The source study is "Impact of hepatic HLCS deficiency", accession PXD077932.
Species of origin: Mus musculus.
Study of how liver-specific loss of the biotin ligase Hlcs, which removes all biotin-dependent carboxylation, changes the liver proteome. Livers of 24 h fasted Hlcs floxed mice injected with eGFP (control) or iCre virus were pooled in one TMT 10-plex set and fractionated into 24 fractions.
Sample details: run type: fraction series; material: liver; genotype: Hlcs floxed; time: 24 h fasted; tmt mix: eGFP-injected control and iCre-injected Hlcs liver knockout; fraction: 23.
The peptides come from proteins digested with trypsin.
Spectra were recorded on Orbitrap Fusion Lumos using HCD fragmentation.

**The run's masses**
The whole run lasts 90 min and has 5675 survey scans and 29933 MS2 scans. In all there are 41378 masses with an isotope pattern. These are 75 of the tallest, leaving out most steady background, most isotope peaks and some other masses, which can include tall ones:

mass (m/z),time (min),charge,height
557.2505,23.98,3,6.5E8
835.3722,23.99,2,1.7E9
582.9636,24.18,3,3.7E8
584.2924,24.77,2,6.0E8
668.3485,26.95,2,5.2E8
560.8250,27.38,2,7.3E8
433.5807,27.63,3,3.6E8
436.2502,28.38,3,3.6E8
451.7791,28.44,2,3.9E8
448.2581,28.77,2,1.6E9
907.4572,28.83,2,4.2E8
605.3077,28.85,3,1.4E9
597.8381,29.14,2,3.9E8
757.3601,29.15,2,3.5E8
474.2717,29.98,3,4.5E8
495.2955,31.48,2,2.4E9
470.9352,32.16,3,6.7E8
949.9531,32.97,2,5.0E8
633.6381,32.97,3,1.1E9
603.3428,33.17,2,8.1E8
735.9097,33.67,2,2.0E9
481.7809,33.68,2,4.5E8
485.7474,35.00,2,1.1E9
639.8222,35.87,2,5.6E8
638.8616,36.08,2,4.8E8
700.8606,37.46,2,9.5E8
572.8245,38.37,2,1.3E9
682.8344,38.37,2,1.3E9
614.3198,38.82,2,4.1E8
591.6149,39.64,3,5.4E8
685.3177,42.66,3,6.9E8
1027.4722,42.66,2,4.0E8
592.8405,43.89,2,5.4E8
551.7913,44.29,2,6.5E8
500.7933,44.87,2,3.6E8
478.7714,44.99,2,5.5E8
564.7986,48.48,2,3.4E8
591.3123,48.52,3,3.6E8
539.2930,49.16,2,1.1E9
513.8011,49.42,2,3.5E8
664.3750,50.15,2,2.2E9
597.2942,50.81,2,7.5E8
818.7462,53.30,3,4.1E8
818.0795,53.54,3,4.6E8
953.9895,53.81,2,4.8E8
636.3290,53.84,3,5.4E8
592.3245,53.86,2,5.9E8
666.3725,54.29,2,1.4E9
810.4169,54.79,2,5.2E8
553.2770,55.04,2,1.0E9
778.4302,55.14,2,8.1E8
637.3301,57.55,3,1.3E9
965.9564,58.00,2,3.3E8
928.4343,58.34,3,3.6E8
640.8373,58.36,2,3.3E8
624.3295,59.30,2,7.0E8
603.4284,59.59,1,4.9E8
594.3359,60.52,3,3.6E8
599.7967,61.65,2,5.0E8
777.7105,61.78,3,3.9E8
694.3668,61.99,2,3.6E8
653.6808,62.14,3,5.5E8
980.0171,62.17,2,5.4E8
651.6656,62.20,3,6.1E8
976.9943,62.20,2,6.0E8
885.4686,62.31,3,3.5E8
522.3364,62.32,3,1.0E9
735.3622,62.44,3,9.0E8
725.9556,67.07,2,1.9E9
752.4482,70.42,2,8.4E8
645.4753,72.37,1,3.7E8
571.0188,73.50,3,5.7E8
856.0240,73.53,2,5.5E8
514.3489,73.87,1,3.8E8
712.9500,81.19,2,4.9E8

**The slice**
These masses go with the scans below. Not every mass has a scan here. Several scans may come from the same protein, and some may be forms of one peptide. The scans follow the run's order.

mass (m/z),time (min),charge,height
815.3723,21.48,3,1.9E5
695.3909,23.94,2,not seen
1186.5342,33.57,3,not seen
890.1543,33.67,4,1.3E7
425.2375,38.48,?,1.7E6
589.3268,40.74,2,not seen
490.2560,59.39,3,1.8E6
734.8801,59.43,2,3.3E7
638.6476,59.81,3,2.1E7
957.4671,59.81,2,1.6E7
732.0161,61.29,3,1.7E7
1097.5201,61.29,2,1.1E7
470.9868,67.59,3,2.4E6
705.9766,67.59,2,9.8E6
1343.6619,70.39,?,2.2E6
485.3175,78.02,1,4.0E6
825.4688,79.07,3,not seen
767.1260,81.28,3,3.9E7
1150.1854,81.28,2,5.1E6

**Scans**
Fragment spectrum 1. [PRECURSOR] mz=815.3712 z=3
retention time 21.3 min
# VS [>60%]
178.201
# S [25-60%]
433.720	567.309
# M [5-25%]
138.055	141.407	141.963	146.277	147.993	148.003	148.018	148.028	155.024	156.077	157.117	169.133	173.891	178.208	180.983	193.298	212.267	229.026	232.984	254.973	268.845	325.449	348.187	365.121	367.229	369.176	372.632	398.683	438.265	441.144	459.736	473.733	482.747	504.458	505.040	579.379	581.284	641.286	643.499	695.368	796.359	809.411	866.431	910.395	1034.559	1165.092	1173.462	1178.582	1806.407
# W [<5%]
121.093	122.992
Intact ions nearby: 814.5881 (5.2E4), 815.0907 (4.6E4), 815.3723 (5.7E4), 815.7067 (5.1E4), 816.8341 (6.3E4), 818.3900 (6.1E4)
Call: [TMT6plex]-HAEQNGPVDGQGDNPGSQAAEH - 0.90
Peaks accounted for: 156.077 [y(1)]; 348.187 [b(4)(2+)]; 367.229 [b(1)]; 369.176 [int. GPVD]; 398.683 [y(8)(2+)]; 433.720 [b(6)(2+)]; 438.265 [b(2)]; 473.733 [b(7)-NH3(2+)]; 567.309 [b(3)]; 695.368 [b(4)]; 796.359 [y(8)]; 809.411 [b(5)]; 866.431 [b(6)]; 910.395 [y(9)]

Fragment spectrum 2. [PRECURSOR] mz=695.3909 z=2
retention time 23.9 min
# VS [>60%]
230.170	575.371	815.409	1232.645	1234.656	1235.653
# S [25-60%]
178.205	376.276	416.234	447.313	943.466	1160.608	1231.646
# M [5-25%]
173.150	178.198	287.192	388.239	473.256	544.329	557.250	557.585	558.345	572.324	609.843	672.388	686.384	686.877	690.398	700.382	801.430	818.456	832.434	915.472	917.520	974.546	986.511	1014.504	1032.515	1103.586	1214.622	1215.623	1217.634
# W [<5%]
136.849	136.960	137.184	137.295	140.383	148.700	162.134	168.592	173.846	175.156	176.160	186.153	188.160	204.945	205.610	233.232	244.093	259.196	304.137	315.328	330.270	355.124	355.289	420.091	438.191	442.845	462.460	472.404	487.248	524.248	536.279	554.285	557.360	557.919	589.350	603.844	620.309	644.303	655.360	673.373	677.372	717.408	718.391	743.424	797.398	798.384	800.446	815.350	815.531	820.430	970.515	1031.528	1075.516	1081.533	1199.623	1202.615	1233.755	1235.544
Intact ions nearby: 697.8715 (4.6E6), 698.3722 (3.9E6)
Call: [TMT6plex]-GEGVQN[Deamidated]QAK[TMT6plex] - 0.99
Peaks accounted for: 230.170 [cleaved tag]; 244.093 [int. QN[Deamidated]]; 259.196 [a(1)]; 287.192 [b(1)]; 376.276 [y(1)]; 388.239 [a(2)]; 416.234 [b(2)]; 447.313 [y(2)]; 473.256 [b(3)]; 544.329 [a(4)]; 557.360 [y(3)-H2O]; 558.345 [y(3)-NH3]; 572.324 [b(4)]; 575.371 [y(3)]; 672.388 [y(4)-H2O]; 673.373 [y(4)-NH3]; 686.384 [precursor-H2O(2+)]; 686.877 [precursor-NH3(2+)]; 690.398 [y(4)]; 700.382 [b(5)]; 797.398 [b(6)-H2O]; 798.384 [b(6)-NH3]; 801.430 [y(5)-NH3]; 815.409 [b(6)]; 818.456 [y(5)]; 915.472 [a(7)]; 917.520 [y(6)]; 943.466 [b(7)]; 974.546 [y(7)]; 986.511 [a(8)]; 1014.504 [b(8)]; 1103.586 [y(8)]

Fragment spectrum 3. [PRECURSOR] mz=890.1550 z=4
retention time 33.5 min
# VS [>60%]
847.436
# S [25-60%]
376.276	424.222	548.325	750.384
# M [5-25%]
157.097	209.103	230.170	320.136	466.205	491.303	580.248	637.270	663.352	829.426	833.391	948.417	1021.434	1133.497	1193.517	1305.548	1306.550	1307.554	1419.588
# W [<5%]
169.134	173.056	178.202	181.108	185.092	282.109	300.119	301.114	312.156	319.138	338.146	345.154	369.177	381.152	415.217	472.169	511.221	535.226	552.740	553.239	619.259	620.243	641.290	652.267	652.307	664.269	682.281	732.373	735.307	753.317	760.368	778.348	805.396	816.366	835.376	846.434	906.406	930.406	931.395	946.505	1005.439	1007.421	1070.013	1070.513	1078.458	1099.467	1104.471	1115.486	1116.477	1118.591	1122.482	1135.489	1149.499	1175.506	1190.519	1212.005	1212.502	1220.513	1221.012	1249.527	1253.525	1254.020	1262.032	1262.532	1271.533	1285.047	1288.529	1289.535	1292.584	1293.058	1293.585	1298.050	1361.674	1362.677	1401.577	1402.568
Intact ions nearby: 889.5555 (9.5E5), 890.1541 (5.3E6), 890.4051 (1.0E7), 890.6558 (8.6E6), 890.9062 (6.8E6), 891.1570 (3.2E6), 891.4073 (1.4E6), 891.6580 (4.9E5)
Call: HAEQNGPVDGQGDNPGSQAAEHGADTAVPSDGDK[TMT6plex] - 0.99
Peaks accounted for: 157.097 [int. PS-CO]; 173.056 [int. DG]; 181.108 [a(2)]; 185.092 [int. PS]; 209.103 [b(2)]; 230.170 [cleaved tag]; 282.109 [int. PSD-H2O]; 300.119 [int. PSD]; 301.114 [int. DGQ]; 312.156 [int. PVD]; 319.138 [b(6)(2+)]; 320.136 [b(3)-H2O]; 338.146 [b(3)]; 369.177 [int. GPVD]; 376.276 [y(1)]; 381.152 [int. HGAD]; 415.217 [y(6)-H2O(2+)]; 424.222 [y(6)(2+)]; 466.205 [b(4)]; 472.169 [int. PSDGD]; 491.303 [y(2)]; 548.325 [y(3)]; 580.248 [b(5)]; 619.259 [b(6)-H2O]; 620.243 [b(6)-NH3]; 637.270 [b(6)]; 663.352 [y(4)]; 732.373 [y(5)-H2O]; 750.384 [y(5)]; 805.396 [a(8)]; 816.366 [b(8)-NH3]; 829.426 [y(6)-H2O]; 833.391 [b(8)]; 847.436 [y(6)]; 930.406 [b(19)(2+)]; 931.395 [b(9)-NH3]; 946.505 [y(7)]; 948.417 [b(9)]; 1005.439 [b(10)]; 1021.434 [b(21)-H2O(2+)]; 1070.013 [y(20)(2+)]; 1070.513 [y(20)(2+) 13C]; 1115.486 [b(11)-H2O]; 1116.477 [b(11)-NH3]; 1118.591 [y(9)]; 1133.497 [b(11)]; 1190.519 [b(12)]; 1212.005 [b(25)-NH3(2+)]; 1212.502 [b(25)-NH3(2+) 13C]; 1220.513 [b(25)(2+)]; 1221.012 [b(25)(2+) 13C]; 1262.032 [b(26)-H2O(2+)]; 1262.532 [b(26)-NH3(2+)]; 1288.529 [b(13)-NH3]; 1298.050 [b(27)-NH3(2+)]; 1305.548 [b(13)]; 1306.550 [b(27)(2+)]; 1361.674 [y(12)]; 1362.677 [y(12) 13C]; 1401.577 [b(14)-H2O]; 1402.568 [b(14)-NH3]; 1419.588 [b(14)]

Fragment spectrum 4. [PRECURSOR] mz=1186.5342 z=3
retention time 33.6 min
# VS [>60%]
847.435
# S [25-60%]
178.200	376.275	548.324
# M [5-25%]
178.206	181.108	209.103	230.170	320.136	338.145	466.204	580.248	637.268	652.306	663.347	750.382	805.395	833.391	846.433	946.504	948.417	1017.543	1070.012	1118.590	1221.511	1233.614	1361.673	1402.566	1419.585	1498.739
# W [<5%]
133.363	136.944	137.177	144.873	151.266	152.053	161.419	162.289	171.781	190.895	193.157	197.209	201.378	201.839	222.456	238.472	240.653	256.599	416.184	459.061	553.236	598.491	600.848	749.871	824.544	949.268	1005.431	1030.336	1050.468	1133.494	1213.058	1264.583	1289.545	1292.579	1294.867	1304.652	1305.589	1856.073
The same neutral mass as scan 3, at another charge and at about the same time. Recurring here: that scan's y(3), y(4), y(5), y(6), y(7), y(9), y(12) and y(20)(2+).
Call: HAEQNGPVDGQGDNPGSQAAEHGADTAVPSDGDK[TMT6plex] - 0.99
Peaks accounted for: 181.108 [a(2)]; 209.103 [b(2)]; 230.170 [cleaved tag]; 320.136 [b(3)-H2O]; 338.145 [b(3)]; 376.275 [y(1)]; 466.204 [b(4)]; 548.324 [y(3)]; 580.248 [b(5)]; 637.268 [b(6)]; 663.347 [y(4)]; 749.871 [y(13)(2+)]; 750.382 [y(5)]; 805.395 [a(8)]; 833.391 [b(8)]; 847.435 [y(6)]; 946.504 [y(7)]; 948.417 [b(9)]; 1005.431 [b(10)]; 1017.543 [y(8)]; 1070.012 [y(20)(2+)]; 1118.590 [y(9)]; 1133.494 [b(11)]; 1213.058 [y(23)(2+)]; 1233.614 [y(10)]; 1304.652 [y(11)]; 1305.589 [y(25)(2+)]; 1361.673 [y(12)]; 1402.566 [b(14)-NH3]; 1419.585 [b(14)]; 1498.739 [y(13)]

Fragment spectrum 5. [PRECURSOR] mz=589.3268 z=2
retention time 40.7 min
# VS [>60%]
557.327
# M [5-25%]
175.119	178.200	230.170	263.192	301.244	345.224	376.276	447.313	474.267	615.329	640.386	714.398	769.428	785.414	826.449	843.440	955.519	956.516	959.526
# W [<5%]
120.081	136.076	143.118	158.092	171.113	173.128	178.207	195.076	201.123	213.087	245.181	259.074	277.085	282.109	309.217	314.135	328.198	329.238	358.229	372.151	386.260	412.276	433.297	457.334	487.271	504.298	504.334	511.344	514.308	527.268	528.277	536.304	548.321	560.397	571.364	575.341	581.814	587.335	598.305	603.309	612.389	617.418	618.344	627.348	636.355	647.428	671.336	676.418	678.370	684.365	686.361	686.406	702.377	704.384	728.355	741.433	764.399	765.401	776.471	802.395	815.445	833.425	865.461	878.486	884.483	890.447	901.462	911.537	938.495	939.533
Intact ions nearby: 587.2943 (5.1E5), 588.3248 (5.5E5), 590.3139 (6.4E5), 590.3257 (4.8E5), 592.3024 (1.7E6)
Call: [TMT6plex]-VM[Oxidation]VEEGLR - 0.99
Peaks accounted for: 158.092 [y(1)-NH3]; 175.119 [y(1)]; 230.170 [cleaved tag]; 301.244 [a(1)]; 328.198 [y(3)-NH3]; 329.238 [b(1)]; 345.224 [y(3)]; 412.276 [b(2)-CH4SO]; 474.267 [y(4)]; 511.344 [b(3)-CH4SO]; 557.327 [b(3)-H2O]; 575.341 [b(3)]; 603.309 [y(5)]; 640.386 [b(4)-CH4SO]; 684.365 [y(6)-H2O]; 702.377 [y(6)]; 704.384 [b(4)]; 769.428 [b(5)-CH4SO]; 785.414 [y(7)-CH4SO]; 826.449 [b(6)-CH4SO]; 833.425 [b(5)]; 890.447 [b(6)]; 939.533 [b(7)-CH4SO]

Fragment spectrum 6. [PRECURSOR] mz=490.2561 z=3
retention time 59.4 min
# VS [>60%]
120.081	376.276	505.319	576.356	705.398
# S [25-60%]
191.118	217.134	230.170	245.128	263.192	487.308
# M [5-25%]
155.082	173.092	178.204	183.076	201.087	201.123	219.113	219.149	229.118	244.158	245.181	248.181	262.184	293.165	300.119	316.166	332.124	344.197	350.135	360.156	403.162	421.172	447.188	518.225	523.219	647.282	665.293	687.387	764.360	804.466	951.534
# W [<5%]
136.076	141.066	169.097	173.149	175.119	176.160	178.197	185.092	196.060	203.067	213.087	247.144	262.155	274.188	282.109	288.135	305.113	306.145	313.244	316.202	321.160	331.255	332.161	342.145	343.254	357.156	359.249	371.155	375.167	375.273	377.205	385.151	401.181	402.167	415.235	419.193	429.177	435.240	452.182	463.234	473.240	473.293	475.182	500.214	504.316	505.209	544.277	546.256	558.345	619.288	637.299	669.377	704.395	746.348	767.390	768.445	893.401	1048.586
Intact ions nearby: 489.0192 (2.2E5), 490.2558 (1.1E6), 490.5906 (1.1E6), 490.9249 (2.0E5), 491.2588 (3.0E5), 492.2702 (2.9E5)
Call: AFSDPFVEAEK[TMT6plex] - 0.99
Peaks accounted for: 120.081 [imm F]; 173.092 [int. EA-CO]; 183.076 [int. EA-H2O]; 185.092 [int. DP-CO]; 191.118 [a(2)]; 201.087 [int. EA]; 201.123 [int. VE-CO]; 203.067 [int. SD]; 213.087 [int. DP]; 217.134 [int. PF-CO]; 219.113 [b(2)]; 219.149 [int. FV-CO]; 229.118 [int. VE]; 230.170 [cleaved tag]; 244.158 [y(2)-H2O(2+)]; 245.128 [int. PF]; 247.144 [int. FV]; 282.109 [int. SDP-H2O]; 288.135 [b(3)-H2O]; 300.119 [int. SDP]; 306.145 [b(3)]; 332.124 [int. FSD-H2O]; 344.197 [y(4)-H2O(2+)]; 350.135 [int. FSD]; 359.249 [y(1)-NH3]; 360.156 [int. DPF]; 376.276 [y(1)]; 403.162 [b(4)-H2O]; 421.172 [b(4)]; 447.188 [int. FSDP]; 473.240 [int. PFVE]; 487.308 [y(2)-H2O]; 500.214 [b(5)-H2O]; 505.319 [y(2)]; 518.225 [b(5)]; 544.277 [int. PFVEA]; 558.345 [y(3)-H2O]; 576.356 [y(3)]; 637.299 [a(6)]; 647.282 [b(6)-H2O]; 665.293 [b(6)]; 687.387 [y(4)-H2O]; 705.398 [y(4)]; 746.348 [b(7)-H2O]; 764.360 [b(7)]; 804.466 [y(5)]; 893.401 [b(8)]; 951.534 [y(6)]; 1048.586 [y(7)]

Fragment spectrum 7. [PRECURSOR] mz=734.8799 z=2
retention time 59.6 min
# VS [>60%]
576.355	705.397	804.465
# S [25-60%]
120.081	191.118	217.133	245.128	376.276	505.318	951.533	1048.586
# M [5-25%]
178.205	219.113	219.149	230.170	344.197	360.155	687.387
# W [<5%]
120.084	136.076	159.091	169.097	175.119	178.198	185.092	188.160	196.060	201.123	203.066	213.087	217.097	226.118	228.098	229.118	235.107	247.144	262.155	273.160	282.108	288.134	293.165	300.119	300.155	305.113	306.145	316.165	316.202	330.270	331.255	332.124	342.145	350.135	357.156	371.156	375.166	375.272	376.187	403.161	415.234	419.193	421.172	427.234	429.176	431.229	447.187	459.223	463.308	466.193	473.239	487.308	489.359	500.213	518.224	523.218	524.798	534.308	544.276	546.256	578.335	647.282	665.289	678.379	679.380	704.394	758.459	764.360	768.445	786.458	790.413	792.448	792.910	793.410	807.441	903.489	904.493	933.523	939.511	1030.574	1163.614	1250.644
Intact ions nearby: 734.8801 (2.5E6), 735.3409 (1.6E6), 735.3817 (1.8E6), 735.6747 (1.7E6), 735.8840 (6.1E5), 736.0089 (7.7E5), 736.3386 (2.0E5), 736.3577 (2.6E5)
The same neutral mass as scan 6, in a different charge state and at about the same time. Shared peaks include scan 6's b(7), y(1), y(2), y(3), y(4), y(5), y(6) and y(7).
Call: AFSDPFVEAEK[TMT6plex] - 0.99
Peaks accounted for: 120.081 [imm F]; 185.092 [int. DP-CO]; 191.118 [a(2)]; 201.123 [int. VE-CO]; 203.066 [int. SD]; 213.087 [int. DP]; 217.097 [int. FS-H2O]; 217.133 [int. PF-CO]; 219.113 [b(2)]; 219.149 [int. FV-CO]; 229.118 [int. VE]; 230.170 [cleaved tag]; 235.107 [int. FS]; 245.128 [int. PF]; 247.144 [int. FV]; 282.108 [int. SDP-H2O]; 288.134 [b(3)-H2O]; 300.119 [int. SDP]; 300.155 [int. VEA]; 306.145 [b(3)]; 332.124 [int. FSD-H2O]; 344.197 [int. PFV]; 350.135 [int. FSD]; 360.155 [int. DPF]; 376.187 [int. FVE]; 376.276 [y(1)]; 403.161 [b(4)-H2O]; 421.172 [b(4)]; 447.187 [int. FSDP]; 459.223 [int. DPFV]; 473.239 [int. PFVE]; 487.308 [y(2)-H2O]; 500.213 [b(5)-H2O]; 505.318 [y(2)]; 518.224 [b(5)]; 524.798 [y(7)(2+)]; 544.276 [int. PFVEA]; 576.355 [y(3)]; 647.282 [b(6)-H2O]; 665.289 [b(6)]; 687.387 [y(4)-H2O]; 705.397 [y(4)]; 764.360 [b(7)]; 786.458 [y(5)-H2O]; 804.465 [y(5)]; 933.523 [y(6)-H2O]; 951.533 [y(6)]; 1030.574 [y(7)-H2O]; 1048.586 [y(7)]; 1163.614 [y(8)]; 1250.644 [y(9)]

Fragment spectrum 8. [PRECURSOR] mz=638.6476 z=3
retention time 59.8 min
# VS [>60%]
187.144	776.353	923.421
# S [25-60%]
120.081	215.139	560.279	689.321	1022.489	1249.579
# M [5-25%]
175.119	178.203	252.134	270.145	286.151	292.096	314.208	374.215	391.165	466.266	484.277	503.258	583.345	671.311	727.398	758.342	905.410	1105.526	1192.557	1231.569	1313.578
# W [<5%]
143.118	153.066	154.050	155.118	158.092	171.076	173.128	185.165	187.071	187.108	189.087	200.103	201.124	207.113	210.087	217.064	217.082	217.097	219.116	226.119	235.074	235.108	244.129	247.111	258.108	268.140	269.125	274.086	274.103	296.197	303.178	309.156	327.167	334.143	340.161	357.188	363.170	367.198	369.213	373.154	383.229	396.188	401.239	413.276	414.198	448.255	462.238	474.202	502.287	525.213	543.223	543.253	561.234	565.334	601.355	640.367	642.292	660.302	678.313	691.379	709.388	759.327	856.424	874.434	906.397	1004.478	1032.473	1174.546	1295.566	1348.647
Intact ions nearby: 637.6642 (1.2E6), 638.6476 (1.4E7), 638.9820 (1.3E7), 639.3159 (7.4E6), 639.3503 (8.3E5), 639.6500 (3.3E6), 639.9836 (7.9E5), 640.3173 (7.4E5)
Call: TLVSTVGSM[Oxidation]VFSEGEAQR - 0.99
Peaks accounted for: 120.081 [imm F]; 158.092 [y(1)-NH3]; 171.076 [int. ST-H2O]; 173.128 [int. TV-CO]; 175.119 [y(1)]; 187.071 [int. EG]; 187.108 [int. VS]; 187.144 [a(2)]; 189.087 [int. ST]; 200.103 [int. AQ]; 201.124 [int. TV]; 207.113 [int. FS-CO]; 215.139 [b(2)]; 217.064 [int. SM[Oxidation]-H2O]; 217.082 [int. SE]; 217.097 [int. FS-H2O]; 219.116 [int. M[Oxidation]V-CO]; 226.119 [int. VGS-H2O]; 235.074 [int. SM[Oxidation]]; 235.108 [int. FS]; 244.129 [int. VGS]; 247.111 [int. M[Oxidation]V]; 252.134 [y(4)(2+)]; 258.108 [int. GEA]; 274.086 [int. GSM[Oxidation]-H2O]; 274.103 [int. SEG]; 286.151 [y(2)-NH3]; 292.096 [int. GSM[Oxidation]]; 296.197 [b(3)-H2O]; 303.178 [y(2)]; 314.208 [b(3)]; 334.143 [int. SM[Oxidation]V]; 357.188 [y(3)-NH3]; 374.215 [y(3)]; 383.229 [b(4)-H2O]; 391.165 [int. VGSM[Oxidation]]; 401.239 [b(4)]; 484.277 [b(5)-H2O]; 502.287 [b(5)]; 503.258 [y(4)]; 543.253 [y(5)-NH3]; 560.279 [y(5)]; 583.345 [b(6)-H2O]; 601.355 [b(6)]; 640.367 [b(7)-H2O]; 671.311 [y(6)-H2O]; 689.321 [y(6)]; 727.398 [b(8)-H2O]; 758.342 [y(7)-H2O]; 759.327 [y(7)-NH3]; 776.353 [y(7)]; 874.434 [b(9)-H2O]; 905.410 [y(8)-H2O]; 906.397 [y(8)-NH3]; 923.421 [y(8)]; 1004.478 [y(9)-H2O]; 1022.489 [y(9)]; 1105.526 [y(10)-CH4SO]; 1192.557 [y(11)-CH4SO]; 1249.579 [y(12)-CH4SO]; 1295.566 [y(12)-H2O]; 1313.578 [y(12)]; 1348.647 [y(13)-CH4SO]

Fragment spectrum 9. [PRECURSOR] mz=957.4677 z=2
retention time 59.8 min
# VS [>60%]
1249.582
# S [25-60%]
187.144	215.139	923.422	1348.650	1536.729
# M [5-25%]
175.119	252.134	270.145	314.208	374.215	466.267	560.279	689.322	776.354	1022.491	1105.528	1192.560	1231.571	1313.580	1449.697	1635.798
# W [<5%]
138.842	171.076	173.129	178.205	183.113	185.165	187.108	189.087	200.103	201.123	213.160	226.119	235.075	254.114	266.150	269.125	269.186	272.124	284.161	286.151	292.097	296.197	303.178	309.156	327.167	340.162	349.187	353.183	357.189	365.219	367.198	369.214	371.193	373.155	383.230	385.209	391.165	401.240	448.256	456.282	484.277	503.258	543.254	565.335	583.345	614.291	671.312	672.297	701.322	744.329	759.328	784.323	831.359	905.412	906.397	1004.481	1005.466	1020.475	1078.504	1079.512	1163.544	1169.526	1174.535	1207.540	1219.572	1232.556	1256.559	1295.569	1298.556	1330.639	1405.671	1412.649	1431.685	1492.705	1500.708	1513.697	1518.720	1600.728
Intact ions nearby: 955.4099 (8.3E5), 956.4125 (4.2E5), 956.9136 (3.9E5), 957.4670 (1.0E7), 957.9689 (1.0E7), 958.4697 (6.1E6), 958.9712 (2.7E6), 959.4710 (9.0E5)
The same neutral mass as scan 8, in a different charge state and at about the same time. The peaks in common include scan 8's y(3), y(4), y(5), y(6), y(7), y(8), y(9) and y(12).
Call: TLVSTVGSM[Oxidation]VFSEGEAQR - 0.99
Peaks accounted for: 171.076 [int. ST-H2O]; 173.129 [int. TV-CO]; 175.119 [y(1)]; 183.113 [int. TV-H2O]; 185.165 [int. LV-CO]; 187.108 [int. VS]; 187.144 [a(2)]; 189.087 [int. ST]; 200.103 [int. AQ]; 201.123 [int. TV]; 213.160 [int. LV]; 215.139 [b(2)]; 235.075 [int. SM[Oxidation]]; 286.151 [y(2)-NH3]; 292.097 [int. GSM[Oxidation]]; 296.197 [b(3)-H2O]; 303.178 [y(2)]; 314.208 [b(3)]; 357.189 [y(3)-NH3]; 374.215 [y(3)]; 383.230 [b(4)-H2O]; 391.165 [int. VGSM[Oxidation]]; 401.240 [b(4)]; 484.277 [b(5)-H2O]; 503.258 [y(4)]; 543.254 [y(5)-NH3]; 560.279 [y(5)]; 583.345 [b(6)-H2O]; 671.312 [y(6)-H2O]; 672.297 [y(6)-NH3]; 689.322 [y(6)]; 759.328 [y(7)-NH3]; 776.354 [y(7)]; 905.412 [y(8)-H2O]; 906.397 [y(8)-NH3]; 923.422 [y(8)]; 1004.481 [y(9)-H2O]; 1005.466 [y(9)-NH3]; 1022.491 [y(9)]; 1105.528 [y(10)-CH4SO]; 1169.526 [y(10)]; 1192.560 [y(11)-CH4SO]; 1249.582 [y(12)-CH4SO]; 1256.559 [y(11)]; 1295.569 [y(12)-H2O]; 1313.580 [y(12)]; 1348.650 [y(13)-CH4SO]; 1412.649 [y(13)]; 1449.697 [y(14)-CH4SO]; 1513.697 [y(14)]; 1536.729 [y(15)-CH4SO]; 1600.728 [y(15)]; 1635.798 [y(16)-CH4SO]

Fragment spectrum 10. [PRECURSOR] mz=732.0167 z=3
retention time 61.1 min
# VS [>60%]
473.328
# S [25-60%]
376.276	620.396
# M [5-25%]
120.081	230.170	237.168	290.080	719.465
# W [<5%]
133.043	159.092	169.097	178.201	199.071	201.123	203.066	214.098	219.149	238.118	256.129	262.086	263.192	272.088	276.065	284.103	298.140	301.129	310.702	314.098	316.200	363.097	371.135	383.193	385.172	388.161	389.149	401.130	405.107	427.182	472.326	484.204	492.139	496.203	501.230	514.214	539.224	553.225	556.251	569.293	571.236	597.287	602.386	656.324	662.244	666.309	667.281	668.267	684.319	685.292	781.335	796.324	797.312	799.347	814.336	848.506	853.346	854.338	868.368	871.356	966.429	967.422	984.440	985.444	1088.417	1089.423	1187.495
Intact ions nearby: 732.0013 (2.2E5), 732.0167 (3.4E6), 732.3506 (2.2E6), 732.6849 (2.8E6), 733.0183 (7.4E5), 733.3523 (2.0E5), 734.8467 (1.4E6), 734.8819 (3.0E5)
Call: WNSPAEEGLSDC[Carbamidomethyl]EVFPK[TMT6plex] - 0.99
Peaks accounted for: 120.081 [imm F]; 133.043 [imm C(cam)]; 159.092 [imm W]; 169.097 [int. PA]; 201.123 [int. LS]; 203.066 [int. SD]; 230.170 [cleaved tag]; 237.168 [y(2)(2+)]; 238.118 [int. SPA-H2O]; 256.129 [int. SPA]; 262.086 [int. C[Carbamidomethyl]E-CO]; 276.065 [int. DC[Carbamidomethyl]]; 284.103 [b(2)-NH3]; 290.080 [int. C[Carbamidomethyl]E]; 298.140 [int. PAE]; 301.129 [b(2)]; 310.702 [y(3)(2+)]; 363.097 [int. SDC[Carbamidomethyl]]; 371.135 [b(3)-NH3]; 376.276 [y(1)]; 385.172 [int. SPAE]; 388.161 [b(3)]; 389.149 [int. C[Carbamidomethyl]EV]; 405.107 [int. DC[Carbamidomethyl]E]; 427.182 [int. PAEE]; 473.328 [y(2)]; 484.204 [int. PAEEG]; 492.139 [int. SDC[Carbamidomethyl]E]; 539.224 [b(5)-NH3]; 556.251 [b(5)]; 597.287 [y(8)-NH3(2+)]; 602.386 [y(3)-H2O]; 620.396 [y(3)]; 667.281 [b(6)-H2O]; 668.267 [b(6)-NH3]; 685.292 [b(6)]; 719.465 [y(4)]; 796.324 [b(7)-H2O]; 797.312 [b(7)-NH3]; 814.336 [b(7)]; 848.506 [y(5)]; 853.346 [b(8)-H2O]; 854.338 [b(8)-NH3]; 871.356 [b(8)]; 966.429 [b(9)-H2O]; 967.422 [b(9)-NH3]; 984.440 [b(9)]; 985.444 [b(9) 13C]

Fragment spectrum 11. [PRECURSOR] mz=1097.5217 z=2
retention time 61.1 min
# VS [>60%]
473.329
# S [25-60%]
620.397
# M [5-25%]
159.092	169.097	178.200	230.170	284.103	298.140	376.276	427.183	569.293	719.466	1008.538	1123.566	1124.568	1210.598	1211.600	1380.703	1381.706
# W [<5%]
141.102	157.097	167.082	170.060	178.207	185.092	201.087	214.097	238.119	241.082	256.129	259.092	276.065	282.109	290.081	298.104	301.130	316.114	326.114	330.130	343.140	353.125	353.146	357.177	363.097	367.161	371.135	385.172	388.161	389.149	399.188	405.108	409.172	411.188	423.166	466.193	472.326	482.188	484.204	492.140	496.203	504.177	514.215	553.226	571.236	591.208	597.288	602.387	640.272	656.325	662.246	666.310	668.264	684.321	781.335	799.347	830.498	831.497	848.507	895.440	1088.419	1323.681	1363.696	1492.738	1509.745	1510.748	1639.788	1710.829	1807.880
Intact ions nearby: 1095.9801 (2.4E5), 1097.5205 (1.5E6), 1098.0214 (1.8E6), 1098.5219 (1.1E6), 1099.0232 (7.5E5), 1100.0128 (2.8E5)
Same neutral mass as scan 10, in a different charge state and at about the same time. Recurring here: that scan's b(2), b(3), y(1), y(2), y(3), y(4) and y(5).
Call: WNSPAEEGLSDC[Carbamidomethyl]EVFPK[TMT6plex] - 0.99
Peaks accounted for: 141.102 [int. PA-CO]; 157.097 [int. SP-CO]; 159.092 [imm W]; 167.082 [int. SP-H2O]; 169.097 [int. PA]; 185.092 [int. SP]; 201.087 [int. AE]; 230.170 [cleaved tag]; 238.119 [int. SPA-H2O]; 241.082 [int. EE-H2O]; 256.129 [int. SPA]; 259.092 [int. EE]; 276.065 [int. DC[Carbamidomethyl]]; 284.103 [b(2)-NH3]; 290.081 [int. C[Carbamidomethyl]E]; 298.104 [int. EEG-H2O]; 298.140 [int. PAE]; 301.130 [b(2)]; 316.114 [int. EEG]; 330.130 [int. AEE]; 363.097 [int. SDC[Carbamidomethyl]]; 371.135 [b(3)-NH3]; 376.276 [y(1)]; 385.172 [int. SPAE]; 388.161 [b(3)]; 389.149 [int. C[Carbamidomethyl]EV]; 405.108 [int. DC[Carbamidomethyl]E]; 427.183 [int. PAEE]; 473.329 [y(2)]; 484.204 [int. PAEEG]; 492.140 [int. SDC[Carbamidomethyl]E]; 504.177 [int. DC[Carbamidomethyl]EV]; 597.288 [y(8)-NH3(2+)]; 602.387 [y(3)-H2O]; 620.397 [y(3)]; 668.264 [b(6)-NH3]; 719.466 [y(4)]; 830.498 [y(5)-H2O]; 848.507 [y(5)]; 1008.538 [y(6)]; 1123.566 [y(7)]; 1124.568 [y(7) 13C]; 1210.598 [y(8)]; 1211.600 [y(8) 13C]; 1323.681 [y(9)]; 1380.703 [y(10)]; 1509.745 [y(11)]; 1510.748 [y(11) 13C]

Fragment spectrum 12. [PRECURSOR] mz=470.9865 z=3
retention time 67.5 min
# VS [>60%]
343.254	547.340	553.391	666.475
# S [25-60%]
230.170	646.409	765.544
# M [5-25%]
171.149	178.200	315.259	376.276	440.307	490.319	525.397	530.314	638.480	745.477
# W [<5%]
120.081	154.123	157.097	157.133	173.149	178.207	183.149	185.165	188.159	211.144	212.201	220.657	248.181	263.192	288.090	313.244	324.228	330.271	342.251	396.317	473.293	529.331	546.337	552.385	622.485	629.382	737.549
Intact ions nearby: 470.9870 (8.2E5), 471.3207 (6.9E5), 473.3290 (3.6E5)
Call: [TMT6plex]-IPLLVVGNK[TMT6plex] - 0.99
Peaks accounted for: 157.097 [int. VG]; 183.149 [int. PL-CO]; 211.144 [int. PL]; 230.170 [cleaved tag]; 315.259 [a(1)]; 324.228 [int. PLL]; 343.254 [b(1)]; 376.276 [y(1)]; 440.307 [b(2)]; 473.293 [y(2)-NH3]; 490.319 [y(2)]; 525.397 [a(3)]; 529.331 [y(3)-H2O]; 530.314 [y(3)-NH3]; 547.340 [y(3)]; 553.391 [b(3)]; 629.382 [y(4)-NH3]; 638.480 [a(4)]; 646.409 [y(4)]; 666.475 [b(4)]; 737.549 [a(5)]; 745.477 [y(5)]; 765.544 [b(5)]

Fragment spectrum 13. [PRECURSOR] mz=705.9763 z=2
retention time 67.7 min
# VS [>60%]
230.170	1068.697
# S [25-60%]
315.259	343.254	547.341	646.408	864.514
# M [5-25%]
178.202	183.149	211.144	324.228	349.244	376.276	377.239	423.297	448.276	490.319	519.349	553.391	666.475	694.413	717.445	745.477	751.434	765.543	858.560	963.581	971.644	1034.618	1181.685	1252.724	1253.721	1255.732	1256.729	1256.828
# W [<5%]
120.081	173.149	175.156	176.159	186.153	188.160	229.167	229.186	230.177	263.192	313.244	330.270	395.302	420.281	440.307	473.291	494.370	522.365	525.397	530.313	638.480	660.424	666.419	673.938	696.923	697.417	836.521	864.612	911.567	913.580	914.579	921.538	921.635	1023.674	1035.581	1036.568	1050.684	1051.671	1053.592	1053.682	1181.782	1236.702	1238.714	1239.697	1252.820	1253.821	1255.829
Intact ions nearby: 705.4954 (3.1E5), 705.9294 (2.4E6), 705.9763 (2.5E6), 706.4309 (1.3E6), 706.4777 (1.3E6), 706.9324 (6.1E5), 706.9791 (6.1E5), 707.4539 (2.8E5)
Same neutral mass as scan 12, at another charge and at about the same time. Shared peaks include scan 12's b(3), b(4), b(5), y(1), y(2), y(3), y(4) and y(5).
Call: [TMT6plex]-IPLLVVGNK[TMT6plex] - 0.99
Peaks accounted for: 183.149 [int. PL-CO]; 211.144 [int. PL]; 230.170 [cleaved tag]; 315.259 [a(1)]; 324.228 [int. PLL]; 343.254 [b(1)]; 376.276 [y(1)]; 423.297 [int. PLLV]; 440.307 [b(2)]; 473.291 [y(2)-NH3]; 490.319 [y(2)]; 522.365 [int. PLLVV]; 525.397 [a(3)]; 530.313 [y(3)-NH3]; 547.341 [y(3)]; 553.391 [b(3)]; 638.480 [a(4)]; 646.408 [y(4)]; 666.475 [b(4)]; 745.477 [y(5)]; 765.543 [b(5)]; 858.560 [y(6)]; 864.612 [b(6)]; 921.635 [b(7)]; 971.644 [y(7)]; 1051.671 [y(8)-NH3]; 1068.697 [y(8)]
Looks chimeric with: [TMT6plex]-FAVFGLGNK[TMT6plex], 2+, precursor 705.93. Ions: 448.276 [b(2)]; 660.424 [y(4)]; 694.413 [b(4)]; 717.445 [y(5)]; 751.434 [b(5)]; 864.514 [b(6)]; 921.538 [b(7)]; 963.581 [y(7)]; 1034.618 [y(8)]; 1035.581 [b(8)]

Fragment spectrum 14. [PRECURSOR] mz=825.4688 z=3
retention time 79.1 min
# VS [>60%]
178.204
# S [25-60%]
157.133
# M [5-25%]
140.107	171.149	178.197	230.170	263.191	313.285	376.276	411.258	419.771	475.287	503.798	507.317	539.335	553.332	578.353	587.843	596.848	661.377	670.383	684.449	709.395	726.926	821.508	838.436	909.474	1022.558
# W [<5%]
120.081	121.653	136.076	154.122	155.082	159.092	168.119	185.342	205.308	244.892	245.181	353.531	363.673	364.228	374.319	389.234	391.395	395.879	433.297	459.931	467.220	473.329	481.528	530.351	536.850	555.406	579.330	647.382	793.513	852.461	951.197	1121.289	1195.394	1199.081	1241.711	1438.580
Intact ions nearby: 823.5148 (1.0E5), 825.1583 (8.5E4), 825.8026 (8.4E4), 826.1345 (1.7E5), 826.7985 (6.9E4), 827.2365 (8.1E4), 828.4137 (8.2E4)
Call: [TMT6plex]-LLVEHQGVSFLLAEMAMK[TMT6plex] - 0.99
Peaks accounted for: 120.081 [imm F]; 230.170 [cleaved tag]; 376.276 [y(1)]; 411.258 [b(5)(2+)]; 475.287 [b(6)(2+)]; 503.798 [b(7)(2+)]; 507.317 [y(2)]; 553.332 [b(8)(2+)]; 555.406 [b(3)]; 578.353 [y(3)]; 587.843 [b(9)-H2O(2+)]; 596.848 [b(9)(2+)]; 661.377 [b(10)-H2O(2+)]; 670.383 [b(10)(2+)]; 684.449 [b(4)]; 709.395 [y(4)]; 726.926 [b(11)(2+)]; 793.513 [a(5)]; 821.508 [b(5)]; 838.436 [y(5)]; 909.474 [y(6)]; 1022.558 [y(7)]

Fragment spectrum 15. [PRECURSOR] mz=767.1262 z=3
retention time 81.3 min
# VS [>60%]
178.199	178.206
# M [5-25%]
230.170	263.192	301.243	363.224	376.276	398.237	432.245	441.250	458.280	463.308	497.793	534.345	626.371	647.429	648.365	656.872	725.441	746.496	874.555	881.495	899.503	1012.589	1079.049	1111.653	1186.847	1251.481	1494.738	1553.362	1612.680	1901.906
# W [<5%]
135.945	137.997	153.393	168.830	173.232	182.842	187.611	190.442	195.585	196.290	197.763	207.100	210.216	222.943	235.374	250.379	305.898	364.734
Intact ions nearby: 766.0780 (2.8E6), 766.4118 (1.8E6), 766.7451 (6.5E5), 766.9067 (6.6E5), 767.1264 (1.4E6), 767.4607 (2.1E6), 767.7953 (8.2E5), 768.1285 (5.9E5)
Call: [TMT6plex]-VEPAVSSIVNSIQVLASK[TMT6plex] - 0.99
Peaks accounted for: 230.170 [cleaved tag]; 301.243 [a(1)]; 376.276 [y(1)]; 458.280 [b(2)]; 463.308 [y(2)]; 534.345 [y(3)]; 626.371 [b(4)]; 647.429 [y(4)]; 725.441 [b(5)]; 746.496 [y(5)]; 874.555 [y(6)]; 881.495 [b(7)-H2O]; 899.503 [b(7)]; 1012.589 [b(8)]; 1111.653 [b(9)]

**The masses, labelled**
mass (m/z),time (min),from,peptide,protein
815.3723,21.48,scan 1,[TMT6plex]-HAEQNGPVDGQGDNPGSQAAEH,Hspa4
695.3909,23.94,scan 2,[TMT6plex]-GEGVQN[Deamidated]QAK[TMT6plex],Rrbp1
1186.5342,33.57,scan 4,HAEQNGPVDGQGDNPGSQAAEHGADTAVPSDGDK[TMT6plex],Hspa4
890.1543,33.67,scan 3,HAEQNGPVDGQGDNPGSQAAEHGADTAVPSDGDK[TMT6plex],Hspa4
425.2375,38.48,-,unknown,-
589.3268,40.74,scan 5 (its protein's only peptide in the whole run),[TMT6plex]-VM[Oxidation]VEEGLR,Abhd16a (rests on one peptide)
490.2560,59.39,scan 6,AFSDPFVEAEK[TMT6plex],Hspa4
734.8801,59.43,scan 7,AFSDPFVEAEK[TMT6plex],Hspa4
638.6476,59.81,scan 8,TLVSTVGSM[Oxidation]VFSEGEAQR,Rrbp1
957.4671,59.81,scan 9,TLVSTVGSM[Oxidation]VFSEGEAQR,Rrbp1
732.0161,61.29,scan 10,WNSPAEEGLSDC[Carbamidomethyl]EVFPK[TMT6plex],Hspa4
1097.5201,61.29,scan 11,WNSPAEEGLSDC[Carbamidomethyl]EVFPK[TMT6plex],Hspa4
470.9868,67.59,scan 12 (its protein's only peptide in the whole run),[TMT6plex]-IPLLVVGNK[TMT6plex],Ralb (rests on one peptide)
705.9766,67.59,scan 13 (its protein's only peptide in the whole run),[TMT6plex]-IPLLVVGNK[TMT6plex],Ralb (rests on one peptide)
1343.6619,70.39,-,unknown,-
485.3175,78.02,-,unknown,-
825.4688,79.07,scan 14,[TMT6plex]-LLVEHQGVSFLLAEMAMK[TMT6plex],Acadm
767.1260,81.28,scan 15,[TMT6plex]-VEPAVSSIVNSIQVLASK[TMT6plex],Rrbp1
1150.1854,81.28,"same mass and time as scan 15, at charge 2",[TMT6plex]-VEPAVSSIVNSIQVLASK[TMT6plex],Rrbp1

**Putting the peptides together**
- Scans 1, 3, 4, 6, 7, 10 and 11: 4 peptides of Heat shock 70 kDa protein 4 (Hspa4, Q61316). These scans cover residues 74-84, 406-422 and 800-833 of its 841 residues.
- Scans 2, 8, 9 and 15: 3 peptides of Ribosome-binding protein 1 (Rrbp1, Q99PL5). These scans cover residues 149-166, 371-379 and 855-872 of its 1605 residues.